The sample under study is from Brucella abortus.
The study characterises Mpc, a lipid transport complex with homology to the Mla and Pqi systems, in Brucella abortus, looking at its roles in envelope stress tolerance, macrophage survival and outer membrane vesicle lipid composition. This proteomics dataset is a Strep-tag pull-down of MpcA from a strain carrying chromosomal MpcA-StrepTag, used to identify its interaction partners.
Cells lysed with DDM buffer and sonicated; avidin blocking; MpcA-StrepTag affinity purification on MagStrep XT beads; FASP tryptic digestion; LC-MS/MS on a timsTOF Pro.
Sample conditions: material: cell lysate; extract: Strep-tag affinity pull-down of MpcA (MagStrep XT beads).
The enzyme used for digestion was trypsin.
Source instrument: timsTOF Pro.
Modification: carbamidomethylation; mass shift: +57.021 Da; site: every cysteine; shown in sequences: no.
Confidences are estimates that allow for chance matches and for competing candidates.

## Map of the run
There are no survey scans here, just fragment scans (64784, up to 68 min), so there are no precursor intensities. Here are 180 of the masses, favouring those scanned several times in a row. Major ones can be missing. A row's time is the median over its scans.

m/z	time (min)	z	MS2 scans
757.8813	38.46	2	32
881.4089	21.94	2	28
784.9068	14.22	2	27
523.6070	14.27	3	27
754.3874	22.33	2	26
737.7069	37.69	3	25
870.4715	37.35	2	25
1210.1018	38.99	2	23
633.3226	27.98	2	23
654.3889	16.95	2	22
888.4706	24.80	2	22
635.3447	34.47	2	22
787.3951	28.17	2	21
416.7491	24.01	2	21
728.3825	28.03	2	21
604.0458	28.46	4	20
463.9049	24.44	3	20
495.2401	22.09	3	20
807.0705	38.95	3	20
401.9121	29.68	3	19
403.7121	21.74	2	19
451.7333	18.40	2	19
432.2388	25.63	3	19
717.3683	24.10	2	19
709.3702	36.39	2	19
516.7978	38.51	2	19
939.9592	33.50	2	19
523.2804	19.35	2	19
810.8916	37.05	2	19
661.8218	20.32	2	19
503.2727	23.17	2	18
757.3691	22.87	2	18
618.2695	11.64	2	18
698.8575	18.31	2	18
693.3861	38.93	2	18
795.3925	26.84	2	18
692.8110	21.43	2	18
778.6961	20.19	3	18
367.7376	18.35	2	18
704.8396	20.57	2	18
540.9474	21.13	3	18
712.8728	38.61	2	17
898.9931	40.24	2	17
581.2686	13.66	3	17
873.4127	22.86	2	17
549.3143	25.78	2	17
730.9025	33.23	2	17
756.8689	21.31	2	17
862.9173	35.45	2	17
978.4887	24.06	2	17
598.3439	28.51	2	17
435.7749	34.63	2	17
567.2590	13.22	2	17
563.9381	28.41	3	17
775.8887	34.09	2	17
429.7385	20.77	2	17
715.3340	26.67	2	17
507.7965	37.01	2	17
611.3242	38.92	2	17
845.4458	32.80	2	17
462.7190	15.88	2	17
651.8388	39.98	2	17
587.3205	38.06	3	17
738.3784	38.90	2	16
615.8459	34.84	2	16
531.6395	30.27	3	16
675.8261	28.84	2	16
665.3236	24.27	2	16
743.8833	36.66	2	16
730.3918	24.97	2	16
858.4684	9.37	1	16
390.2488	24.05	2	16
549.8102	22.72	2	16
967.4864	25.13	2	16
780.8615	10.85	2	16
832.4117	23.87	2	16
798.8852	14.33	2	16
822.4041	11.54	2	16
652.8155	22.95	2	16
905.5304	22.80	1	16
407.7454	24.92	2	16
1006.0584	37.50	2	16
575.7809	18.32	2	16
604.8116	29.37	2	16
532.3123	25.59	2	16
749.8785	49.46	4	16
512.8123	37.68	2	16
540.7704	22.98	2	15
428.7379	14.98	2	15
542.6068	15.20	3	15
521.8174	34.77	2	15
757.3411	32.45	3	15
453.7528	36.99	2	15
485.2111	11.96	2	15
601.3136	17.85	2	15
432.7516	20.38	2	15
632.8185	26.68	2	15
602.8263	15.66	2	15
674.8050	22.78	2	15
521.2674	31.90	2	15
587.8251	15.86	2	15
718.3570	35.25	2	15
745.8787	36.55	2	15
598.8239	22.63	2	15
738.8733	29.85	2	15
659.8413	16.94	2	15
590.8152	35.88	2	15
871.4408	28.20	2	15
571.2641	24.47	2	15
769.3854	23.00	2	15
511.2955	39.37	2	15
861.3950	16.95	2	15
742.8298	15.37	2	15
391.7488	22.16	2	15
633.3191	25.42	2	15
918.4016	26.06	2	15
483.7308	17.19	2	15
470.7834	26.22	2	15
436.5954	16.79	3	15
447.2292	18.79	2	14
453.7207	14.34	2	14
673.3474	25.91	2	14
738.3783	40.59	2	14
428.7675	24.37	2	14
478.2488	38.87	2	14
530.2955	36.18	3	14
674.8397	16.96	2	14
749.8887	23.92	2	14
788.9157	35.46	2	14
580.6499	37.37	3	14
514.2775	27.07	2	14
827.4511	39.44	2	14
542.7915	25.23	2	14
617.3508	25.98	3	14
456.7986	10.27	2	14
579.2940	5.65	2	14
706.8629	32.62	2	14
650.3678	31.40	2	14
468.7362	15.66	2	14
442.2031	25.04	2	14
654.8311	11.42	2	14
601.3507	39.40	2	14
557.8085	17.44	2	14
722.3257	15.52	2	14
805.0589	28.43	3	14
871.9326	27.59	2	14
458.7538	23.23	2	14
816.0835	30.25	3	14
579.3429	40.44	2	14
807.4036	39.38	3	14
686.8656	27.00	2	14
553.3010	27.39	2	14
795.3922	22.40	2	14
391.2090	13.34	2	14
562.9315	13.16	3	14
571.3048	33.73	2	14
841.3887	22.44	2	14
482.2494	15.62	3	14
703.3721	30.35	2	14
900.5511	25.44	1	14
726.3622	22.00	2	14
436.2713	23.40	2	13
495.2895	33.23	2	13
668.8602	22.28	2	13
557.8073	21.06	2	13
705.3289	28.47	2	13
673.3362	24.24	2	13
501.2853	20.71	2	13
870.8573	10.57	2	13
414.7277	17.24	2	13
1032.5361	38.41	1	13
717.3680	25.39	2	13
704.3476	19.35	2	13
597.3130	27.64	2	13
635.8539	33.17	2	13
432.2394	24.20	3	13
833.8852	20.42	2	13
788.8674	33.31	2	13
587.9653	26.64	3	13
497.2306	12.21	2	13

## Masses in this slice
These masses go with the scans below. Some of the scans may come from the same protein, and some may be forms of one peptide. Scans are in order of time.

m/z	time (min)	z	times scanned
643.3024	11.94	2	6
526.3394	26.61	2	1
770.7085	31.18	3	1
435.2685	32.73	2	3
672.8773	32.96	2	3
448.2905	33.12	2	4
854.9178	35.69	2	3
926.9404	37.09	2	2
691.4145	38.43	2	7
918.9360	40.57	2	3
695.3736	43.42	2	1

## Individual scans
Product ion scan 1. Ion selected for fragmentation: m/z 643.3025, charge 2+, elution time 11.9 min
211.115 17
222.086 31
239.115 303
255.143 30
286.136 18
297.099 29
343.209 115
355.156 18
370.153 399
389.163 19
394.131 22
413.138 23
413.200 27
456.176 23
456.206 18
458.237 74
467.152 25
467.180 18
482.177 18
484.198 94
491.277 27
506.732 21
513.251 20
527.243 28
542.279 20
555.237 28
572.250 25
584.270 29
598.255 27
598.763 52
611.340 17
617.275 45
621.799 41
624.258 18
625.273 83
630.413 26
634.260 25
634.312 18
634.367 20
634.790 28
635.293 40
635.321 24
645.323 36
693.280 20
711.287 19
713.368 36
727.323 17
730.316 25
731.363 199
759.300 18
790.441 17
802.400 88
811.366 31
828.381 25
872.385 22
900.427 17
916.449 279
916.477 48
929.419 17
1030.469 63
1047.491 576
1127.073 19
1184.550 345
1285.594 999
Peak assignments: 1285.594 is parent, 1047.491 is y10, 370.153 is b3, 1184.550 is y11, 239.115 is b2, 916.449 is y9, 731.363 is y7, 343.209 is y3, 484.198 is b4, 802.400 is y8, 458.237 is y4, 1030.469 is y10-NH3, 635.293 is parent-NH3²⁺ isotope, 713.368 is y7-H2O, 255.143 is y2-NH3, 584.270 is y11-NH3²⁺, 634.790 is parent-NH3²⁺, 527.243 is a5, 555.237 is b5, 711.287 is b7-H2O, 624.258 is b6-H2O, 456.206 is a4
Candidate: THMNASSVDAPR
Confidence in the match: near certain
Source protein: Flavin reductase like domain-containing protein (BruAb1_1073, Q57D68)

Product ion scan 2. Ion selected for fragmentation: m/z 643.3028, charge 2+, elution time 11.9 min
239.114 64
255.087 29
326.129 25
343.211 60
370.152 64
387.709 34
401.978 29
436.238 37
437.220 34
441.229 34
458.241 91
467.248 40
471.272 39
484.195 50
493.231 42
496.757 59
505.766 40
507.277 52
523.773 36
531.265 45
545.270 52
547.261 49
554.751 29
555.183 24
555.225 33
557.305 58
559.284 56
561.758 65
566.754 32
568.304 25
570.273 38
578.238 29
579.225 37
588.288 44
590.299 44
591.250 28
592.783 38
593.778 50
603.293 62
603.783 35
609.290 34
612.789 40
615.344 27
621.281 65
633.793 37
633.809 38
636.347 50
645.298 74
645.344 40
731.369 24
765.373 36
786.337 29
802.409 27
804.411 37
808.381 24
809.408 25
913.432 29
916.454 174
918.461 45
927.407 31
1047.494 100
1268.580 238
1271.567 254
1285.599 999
The same precursor as scan 1 and at about the same time. The peaks in common include scan 1's b4, b5, y3, y4, y7, y8, y9 and y10.
Peak assignments: 1285.599 is parent, 916.454 is y9, 1047.494 is y10, 458.241 is y4, 370.152 is b3, 239.114 is b2, 343.211 is y3, 557.305 is y5, 484.195 is b4, 592.783 is y11²⁺, 555.225 is b5, 802.409 is y8, 731.369 is y7
Candidate: THMNASSVDAPR
Confidence in the match: near certain
Source protein: Flavin reductase like domain-containing protein (BruAb1_1073, Q57D68)

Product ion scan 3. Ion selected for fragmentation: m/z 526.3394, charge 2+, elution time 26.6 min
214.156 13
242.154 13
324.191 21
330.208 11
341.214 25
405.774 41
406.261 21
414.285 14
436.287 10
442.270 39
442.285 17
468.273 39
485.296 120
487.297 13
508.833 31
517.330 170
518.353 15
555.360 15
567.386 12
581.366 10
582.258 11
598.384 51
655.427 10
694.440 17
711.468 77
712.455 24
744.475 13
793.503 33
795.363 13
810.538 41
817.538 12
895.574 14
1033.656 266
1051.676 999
Peak assignments: 1051.676 is parent, 517.330 is parent-H2O²⁺, 485.296 is y4, 711.468 is y6, 598.384 is y5, 405.774 is y7²⁺, 810.538 is y7, 468.273 is y4-NH3, 793.503 is y7-NH3, 341.214 is b3, 324.191 is b3-NH3, 694.440 is y6-NH3, 242.154 is b2, 214.156 is a2, 567.386 is b5, 436.287 is b4-H2O, 581.366 is y5-NH3
Candidate: QIVLLPGRR
Confidence in the match: near certain
Source protein: Deoxyuridine 5'-triphosphate nucleotidohydrolase (dut, Q57BK5)

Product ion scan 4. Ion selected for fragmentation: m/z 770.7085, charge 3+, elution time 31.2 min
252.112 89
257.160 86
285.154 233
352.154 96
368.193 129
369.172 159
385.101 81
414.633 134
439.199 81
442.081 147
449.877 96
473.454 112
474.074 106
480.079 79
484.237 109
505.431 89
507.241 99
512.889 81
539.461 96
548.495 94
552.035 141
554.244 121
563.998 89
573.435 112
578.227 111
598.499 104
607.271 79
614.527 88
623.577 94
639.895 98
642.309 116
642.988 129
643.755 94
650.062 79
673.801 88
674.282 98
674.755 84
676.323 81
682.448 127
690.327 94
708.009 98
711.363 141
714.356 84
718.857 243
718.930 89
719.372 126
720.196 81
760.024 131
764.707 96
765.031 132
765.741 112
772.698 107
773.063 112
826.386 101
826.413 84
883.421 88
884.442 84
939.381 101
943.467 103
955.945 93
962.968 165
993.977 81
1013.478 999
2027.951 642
Peak assignments: 1013.478 is y18²⁺, 718.857 is y13²⁺, 285.154 is b3, 962.968 is y17²⁺, 369.172 is b4-NH3, 765.031 is parent-NH3³⁺, 368.193 is b4-H2O, 484.237 is int. PGTID, 826.386 is y15²⁺, 764.707 is parent-H2O³⁺, 257.160 is a3
Candidate: NGITCLNTPGTIDSDYRGEVK
Confidence in the match: toss-up
Source protein: Deoxyuridine 5'-triphosphate nucleotidohydrolase (dut, Q57BK5), if the peptide is right

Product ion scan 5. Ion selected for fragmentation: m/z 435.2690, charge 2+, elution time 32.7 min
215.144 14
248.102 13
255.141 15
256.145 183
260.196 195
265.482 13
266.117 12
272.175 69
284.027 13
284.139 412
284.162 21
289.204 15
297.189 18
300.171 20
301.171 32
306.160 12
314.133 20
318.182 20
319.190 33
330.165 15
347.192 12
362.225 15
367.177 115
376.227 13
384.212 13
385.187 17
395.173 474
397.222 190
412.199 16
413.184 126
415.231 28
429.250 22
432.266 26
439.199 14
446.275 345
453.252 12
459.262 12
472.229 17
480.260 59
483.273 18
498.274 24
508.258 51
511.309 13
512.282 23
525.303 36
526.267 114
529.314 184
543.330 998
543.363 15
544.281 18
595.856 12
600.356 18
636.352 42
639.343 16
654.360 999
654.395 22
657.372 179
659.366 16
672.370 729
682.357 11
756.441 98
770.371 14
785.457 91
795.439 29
Peak assignments: 529.314 is y4, 657.372 is y6, 756.441 is y7, 415.231 is y3-NH3, 432.266 is y3, 512.282 is y4-NH3, 600.356 is y5
Candidate: LVGAPWVK
Confidence in the match: very likely
Source protein: Flavin reductase like domain-containing protein (BruAb1_1073, Q57D68)

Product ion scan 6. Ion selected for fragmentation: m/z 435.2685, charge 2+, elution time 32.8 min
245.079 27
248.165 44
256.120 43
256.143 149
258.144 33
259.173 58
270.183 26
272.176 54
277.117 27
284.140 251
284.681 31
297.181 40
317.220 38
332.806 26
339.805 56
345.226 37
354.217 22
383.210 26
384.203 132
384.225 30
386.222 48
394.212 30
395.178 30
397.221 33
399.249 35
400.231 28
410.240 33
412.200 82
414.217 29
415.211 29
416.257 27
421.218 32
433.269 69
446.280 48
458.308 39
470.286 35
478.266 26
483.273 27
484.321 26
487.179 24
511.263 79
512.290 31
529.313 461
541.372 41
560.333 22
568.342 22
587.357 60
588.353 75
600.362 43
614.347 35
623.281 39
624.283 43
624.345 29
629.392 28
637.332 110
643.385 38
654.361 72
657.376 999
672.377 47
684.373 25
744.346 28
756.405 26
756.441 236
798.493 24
The same precursor as scan 5 and at about the same time. Recurring here: that scan's y4, y5, y6 and y7.
Peak assignments: 657.376 is y6, 529.313 is y4, 284.140 is int. PW, 756.441 is y7, 256.143 is int. PW-CO, 412.200 is int. GAPW, 600.362 is y5, 512.290 is y4-NH3, 624.345 is b6, 270.183 is b3, 383.210 is int. PWV
Candidate: LVGAPWVK
Confidence in the match: near certain
Source protein: Flavin reductase like domain-containing protein (BruAb1_1073, Q57D68)

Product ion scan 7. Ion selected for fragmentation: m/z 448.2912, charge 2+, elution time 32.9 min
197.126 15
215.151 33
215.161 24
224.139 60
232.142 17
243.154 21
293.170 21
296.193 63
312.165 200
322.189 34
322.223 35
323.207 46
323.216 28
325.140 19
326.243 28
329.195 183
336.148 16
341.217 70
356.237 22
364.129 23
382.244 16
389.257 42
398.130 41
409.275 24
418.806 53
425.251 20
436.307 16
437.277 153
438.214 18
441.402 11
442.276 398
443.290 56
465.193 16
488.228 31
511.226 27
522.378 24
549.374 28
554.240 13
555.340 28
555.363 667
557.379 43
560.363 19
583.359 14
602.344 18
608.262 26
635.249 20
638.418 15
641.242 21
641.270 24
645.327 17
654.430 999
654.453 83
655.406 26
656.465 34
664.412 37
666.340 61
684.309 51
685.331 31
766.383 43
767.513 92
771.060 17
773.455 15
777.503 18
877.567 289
Against scan 3, the neutral mass is about 156.10 Da lighter. Recurring here: that scan's b3. Shifted by that mass: scan 3's y4 to 329.195 (y3 here), y5 to 442.276 (y4 here), y6 to 555.363 (y5 here), y7 to 654.430 (y6 here).
Peak assignments: 654.430 is y6, 555.363 is y5, 442.276 is y4, 312.165 is y3-NH3, 329.195 is y3, 437.277 is b4-NH3, 767.513 is y7, 341.217 is b3, 224.139 is b2-H2O, 323.207 is b3-H2O, 326.243 is int. IVL, 549.374 is b5-H2O, 425.251 is y4-NH3, 232.142 is y2
Candidate: QIVLLPGR
Confidence in the match: near certain
Source protein: Deoxyuridine 5'-triphosphate nucleotidohydrolase (dut, Q57BK5)

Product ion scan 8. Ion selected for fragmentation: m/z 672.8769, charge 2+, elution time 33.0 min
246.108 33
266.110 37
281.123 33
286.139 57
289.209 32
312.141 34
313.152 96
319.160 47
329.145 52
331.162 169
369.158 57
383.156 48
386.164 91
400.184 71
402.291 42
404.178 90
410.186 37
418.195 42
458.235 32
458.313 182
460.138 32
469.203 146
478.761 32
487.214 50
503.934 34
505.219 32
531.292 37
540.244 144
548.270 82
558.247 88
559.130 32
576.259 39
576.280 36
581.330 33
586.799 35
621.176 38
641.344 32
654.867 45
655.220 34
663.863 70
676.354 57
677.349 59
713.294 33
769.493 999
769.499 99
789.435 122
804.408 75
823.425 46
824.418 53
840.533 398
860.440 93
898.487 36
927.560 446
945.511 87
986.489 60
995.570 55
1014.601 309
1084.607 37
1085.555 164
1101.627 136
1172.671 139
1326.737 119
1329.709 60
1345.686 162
Peak assignments: 769.493 is y7, 927.560 is y9, 840.533 is y8, 1014.601 is y10, 458.313 is y4, 331.162 is b4, 1172.671 is y12, 1101.627 is y11, 313.152 is b4-H2O, 558.247 is b7-H2O, 548.270 is a7, 400.184 is b5-H2O, 663.863 is parent-H2O²⁺, 487.214 is b6-H2O, 418.195 is b5, 576.259 is b7, 1084.607 is y11-NH3, 246.108 is int. ASS, 505.219 is b6
Candidate: TAASSSAPTLGIIR
Confidence in the match: near certain
Source protein: Deoxyuridine 5'-triphosphate nucleotidohydrolase (dut, Q57BK5)

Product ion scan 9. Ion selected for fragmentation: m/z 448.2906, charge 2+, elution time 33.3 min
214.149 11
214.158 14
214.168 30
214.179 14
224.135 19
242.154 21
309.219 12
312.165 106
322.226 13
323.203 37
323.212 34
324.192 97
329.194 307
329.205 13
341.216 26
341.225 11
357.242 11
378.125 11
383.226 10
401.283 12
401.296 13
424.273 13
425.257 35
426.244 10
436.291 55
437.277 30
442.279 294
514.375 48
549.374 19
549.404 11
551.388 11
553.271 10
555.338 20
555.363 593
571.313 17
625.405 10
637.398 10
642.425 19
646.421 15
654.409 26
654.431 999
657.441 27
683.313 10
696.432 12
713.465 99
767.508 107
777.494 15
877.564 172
Same precursor as scan 7 and at about the same time. Recurring here: that scan's b3, y3, y4, y5 and y6.
Peak assignments: 654.431 is y6, 555.363 is y5, 329.194 is y3, 442.279 is y4, 312.165 is y3-NH3, 324.192 is b3-NH3, 436.291 is b4-H2O, 425.257 is y4-NH3, 323.212 is b3-H2O, 437.277 is b4-NH3, 341.216 is b3, 242.154 is b2, 549.374 is b5-H2O, 214.158 is a2
Candidate: QIVLLPGR
Confidence in the match: near certain
Source protein: Deoxyuridine 5'-triphosphate nucleotidohydrolase (dut, Q57BK5)

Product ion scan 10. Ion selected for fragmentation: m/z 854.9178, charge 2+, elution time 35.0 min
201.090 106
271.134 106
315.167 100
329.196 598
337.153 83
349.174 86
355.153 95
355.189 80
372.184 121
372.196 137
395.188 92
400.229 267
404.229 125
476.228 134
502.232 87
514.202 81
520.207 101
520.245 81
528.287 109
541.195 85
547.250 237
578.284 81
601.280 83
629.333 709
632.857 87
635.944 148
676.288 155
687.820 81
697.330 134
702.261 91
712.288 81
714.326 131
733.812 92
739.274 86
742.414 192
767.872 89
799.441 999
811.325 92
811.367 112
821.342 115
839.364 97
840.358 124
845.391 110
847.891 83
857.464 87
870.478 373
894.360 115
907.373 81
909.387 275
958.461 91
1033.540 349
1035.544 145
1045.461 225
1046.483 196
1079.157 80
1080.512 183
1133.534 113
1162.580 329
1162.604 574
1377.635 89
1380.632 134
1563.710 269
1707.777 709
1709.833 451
Peak assignments: 799.441 is y8, 629.333 is y6, 329.196 is y3, 870.478 is y9, 1033.540 is y10, 1162.580 is y11, 400.229 is y4, 547.250 is b5, 742.414 is y7, 1080.512 is b10, 676.288 is b6, 1380.632 is b13, 821.342 is b7-H2O, 528.287 is y5, 839.364 is b7, 767.872 is y14-H2O²⁺
Candidate: GVNEFEYAGLTQAPGR
Confidence in the match: near certain
Source protein: Flavin reductase like domain-containing protein (BruAb1_1073, Q57D68)
Apparently also in the isolation window: GSLGGGFSSGGFSGGSFSR (2+, m/z 854.38): 315.167 is b4, 372.184 is b5, 1045.461 is y11, 1563.710 is y17

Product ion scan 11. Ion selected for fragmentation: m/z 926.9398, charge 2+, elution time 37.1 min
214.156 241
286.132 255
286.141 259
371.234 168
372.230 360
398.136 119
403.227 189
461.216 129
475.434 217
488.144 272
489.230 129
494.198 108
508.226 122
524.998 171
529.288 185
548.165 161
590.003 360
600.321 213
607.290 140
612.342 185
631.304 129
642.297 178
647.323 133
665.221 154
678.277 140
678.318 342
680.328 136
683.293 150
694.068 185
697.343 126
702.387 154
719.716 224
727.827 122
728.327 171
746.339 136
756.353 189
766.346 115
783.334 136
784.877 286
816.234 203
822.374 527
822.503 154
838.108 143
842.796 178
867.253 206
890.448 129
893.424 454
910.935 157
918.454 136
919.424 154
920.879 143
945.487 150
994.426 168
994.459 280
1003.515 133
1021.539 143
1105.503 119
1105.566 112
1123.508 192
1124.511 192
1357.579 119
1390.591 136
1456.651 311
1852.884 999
Peak assignments: 822.374 is y8, 893.424 is y9, 678.318 is y6, 994.459 is y10, 286.141 is b3, 1123.508 is y11, 1124.511 is y11 isotope, 403.227 is y3, 728.327 is y14²⁺ isotope, 607.290 is y5, 489.230 is y10-NH3²⁺, 727.827 is y14²⁺, 1105.503 is y11-H2O, 1357.579 is y13
Candidate: GLDLPAYETAGSAGM[Oxidation]DLR
Confidence in the match: near certain
Source protein: Deoxyuridine 5'-triphosphate nucleotidohydrolase (dut, Q57BK5)

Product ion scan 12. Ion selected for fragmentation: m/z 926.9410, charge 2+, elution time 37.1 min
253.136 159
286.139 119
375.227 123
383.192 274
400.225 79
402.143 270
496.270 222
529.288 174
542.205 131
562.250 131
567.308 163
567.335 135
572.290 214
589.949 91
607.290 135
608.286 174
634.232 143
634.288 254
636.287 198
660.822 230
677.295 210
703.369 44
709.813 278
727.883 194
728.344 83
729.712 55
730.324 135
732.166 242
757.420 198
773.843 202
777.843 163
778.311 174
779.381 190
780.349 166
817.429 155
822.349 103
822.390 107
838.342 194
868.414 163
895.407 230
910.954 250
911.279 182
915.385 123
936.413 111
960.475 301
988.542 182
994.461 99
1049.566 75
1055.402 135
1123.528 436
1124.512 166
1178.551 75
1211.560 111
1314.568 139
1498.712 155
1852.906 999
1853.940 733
The same precursor as scan 11 and at about the same time. The peaks in common include scan 11's b3, y5, y8 and y10.
Peak assignments: 960.475 is b9, 496.270 is b5, 567.308 is b6, 607.290 is y5, 562.250 is y11²⁺, 286.139 is b3, 822.390 is y8, 994.461 is y10
Candidate: GLDLPAYETAGSAGM[Oxidation]DLR
Confidence in the match: very likely
Source protein: Deoxyuridine 5'-triphosphate nucleotidohydrolase (dut, Q57BK5)

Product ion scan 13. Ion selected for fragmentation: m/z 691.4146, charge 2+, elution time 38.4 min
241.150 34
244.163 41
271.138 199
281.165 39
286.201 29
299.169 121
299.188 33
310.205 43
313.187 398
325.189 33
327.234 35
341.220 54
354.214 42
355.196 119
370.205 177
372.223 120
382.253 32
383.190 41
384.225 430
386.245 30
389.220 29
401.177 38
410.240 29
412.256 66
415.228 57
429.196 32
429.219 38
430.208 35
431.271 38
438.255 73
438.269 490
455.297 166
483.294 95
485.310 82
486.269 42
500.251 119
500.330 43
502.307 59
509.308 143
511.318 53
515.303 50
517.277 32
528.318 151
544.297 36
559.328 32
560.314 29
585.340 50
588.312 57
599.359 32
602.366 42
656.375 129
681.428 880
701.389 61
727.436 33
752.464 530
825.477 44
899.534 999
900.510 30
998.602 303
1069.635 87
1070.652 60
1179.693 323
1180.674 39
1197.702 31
Peak assignments: 899.534 is y8, 681.428 is y6, 752.464 is y7, 438.269 is int. PVIQ, 384.225 is b4, 313.187 is b3, 998.602 is y9, 271.138 is int. AQA, 370.205 is int. AQAV, 455.297 is a5, 299.169 is int. QAV, 372.223 is y3, 355.196 is y3-NH3, 483.294 is b5, 1069.635 is y10, 485.310 is y4, 701.389 is b7, 341.220 is y6²⁺, 354.214 is y3-H2O, 244.163 is y2, 1180.674 is y11-NH3, 599.359 is y11²⁺, 1197.702 is y11, 389.220 is int. AVFA
Candidate: IAQAVFAPVIQPK
Confidence in the match: near certain
Source protein: Deoxyuridine 5'-triphosphate nucleotidohydrolase (dut, Q57BK5)

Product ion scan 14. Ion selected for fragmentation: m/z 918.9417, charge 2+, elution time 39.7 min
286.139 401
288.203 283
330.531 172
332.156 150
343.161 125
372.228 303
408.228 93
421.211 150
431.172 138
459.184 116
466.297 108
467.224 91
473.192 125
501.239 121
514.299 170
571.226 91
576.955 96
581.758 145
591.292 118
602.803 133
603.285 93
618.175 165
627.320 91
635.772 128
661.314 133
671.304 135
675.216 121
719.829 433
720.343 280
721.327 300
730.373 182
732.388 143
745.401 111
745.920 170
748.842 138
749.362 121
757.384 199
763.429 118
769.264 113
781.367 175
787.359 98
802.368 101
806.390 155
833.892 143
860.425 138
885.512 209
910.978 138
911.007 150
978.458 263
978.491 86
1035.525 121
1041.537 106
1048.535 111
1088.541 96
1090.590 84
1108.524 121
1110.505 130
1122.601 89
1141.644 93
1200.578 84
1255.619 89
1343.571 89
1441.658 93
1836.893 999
Relative to scan 11, this peptide measures about 16.00 Da lighter. Shared peaks include scan 11's b3. Shifted by that mass, divided by the ion's charge: that scan's y5 to 591.292, y8 to 806.390, y10 to 978.458, y14²⁺ to 719.829.
Peak assignments: 719.829 is y14²⁺, 286.139 is b3, 288.203 is y2, 978.458 is y10, 730.373 is b7, 806.390 is y8, 833.892 is y16²⁺, 671.304 is y13²⁺, 749.362 is y7, 591.292 is y5, 1088.541 is b11
Candidate: GLDLPAYETAGSAGMDLR
Confidence in the match: near certain
Source protein: Deoxyuridine 5'-triphosphate nucleotidohydrolase (dut, Q57BK5)

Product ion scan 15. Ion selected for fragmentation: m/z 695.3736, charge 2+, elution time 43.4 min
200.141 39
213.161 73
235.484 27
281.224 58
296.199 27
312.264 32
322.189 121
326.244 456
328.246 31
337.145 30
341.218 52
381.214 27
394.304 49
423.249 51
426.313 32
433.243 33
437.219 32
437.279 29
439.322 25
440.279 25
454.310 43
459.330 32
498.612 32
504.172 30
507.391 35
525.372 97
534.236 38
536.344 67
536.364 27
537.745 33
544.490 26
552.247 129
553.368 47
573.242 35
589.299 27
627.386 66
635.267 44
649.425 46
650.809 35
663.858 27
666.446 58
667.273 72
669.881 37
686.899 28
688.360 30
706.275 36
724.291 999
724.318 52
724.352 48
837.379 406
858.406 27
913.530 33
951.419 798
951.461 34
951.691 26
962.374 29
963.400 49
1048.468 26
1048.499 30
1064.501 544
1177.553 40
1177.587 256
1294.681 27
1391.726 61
Peak assignments: 724.291 is y6, 951.419 is y8, 1064.501 is y9, 326.244 is b3, 837.379 is y7, 1177.587 is y10, 552.247 is y4, 322.189 is y2, 213.161 is b2, 667.273 is y5, 536.344 is b5-NH3, 666.446 is b6, 341.218 is int. LIN, 553.368 is b5, 649.425 is b6-NH3, 534.236 is y4-H2O, 706.275 is y6-H2O, 437.219 is y3, 589.299 is y10²⁺, 439.322 is b4
Candidate: VLLINLGDDDFR
Confidence in the match: near certain
Source protein: Deoxyuridine 5'-triphosphate nucleotidohydrolase (dut, Q57BK5)

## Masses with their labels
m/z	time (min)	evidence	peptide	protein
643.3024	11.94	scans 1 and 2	THMNASSVDAPR	Flavin reductase like domain-containing protein (Q57D68)
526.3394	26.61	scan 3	QIVLLPGRR	dut
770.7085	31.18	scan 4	NGITCLNTPGTIDSDYRGEVK (uncertain)	dut, if the peptide is right
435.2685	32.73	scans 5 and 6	LVGAPWVK	Flavin reductase like domain-containing protein (Q57D68)
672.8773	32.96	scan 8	TAASSSAPTLGIIR	dut
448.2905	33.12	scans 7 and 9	QIVLLPGR	dut
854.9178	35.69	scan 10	GVNEFEYAGLTQAPGR	Flavin reductase like domain-containing protein (Q57D68)
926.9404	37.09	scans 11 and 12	GLDLPAYETAGSAGM[Oxidation]DLR	dut
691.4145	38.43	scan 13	IAQAVFAPVIQPK	dut
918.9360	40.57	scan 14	GLDLPAYETAGSAGMDLR	dut
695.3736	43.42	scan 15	VLLINLGDDDFR	dut

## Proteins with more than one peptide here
- Scans 1, 2, 5, 6 and 10: 3 peptides of Flavin reductase like domain-containing protein (BruAb1_1073, Q57D68). These scans cover residues 86-121 of its 203 residues.
- Scans 3, 7, 8, 9, 11, 12, 13, 14 and 15: 6 peptides of Deoxyuridine 5'-triphosphate nucleotidohydrolase (dut, Q57BK5). These scans cover residues 2-15, 21-38, 46-54, 104-115 and 122-134 of its 157 residues. Scan 4 may belong here too.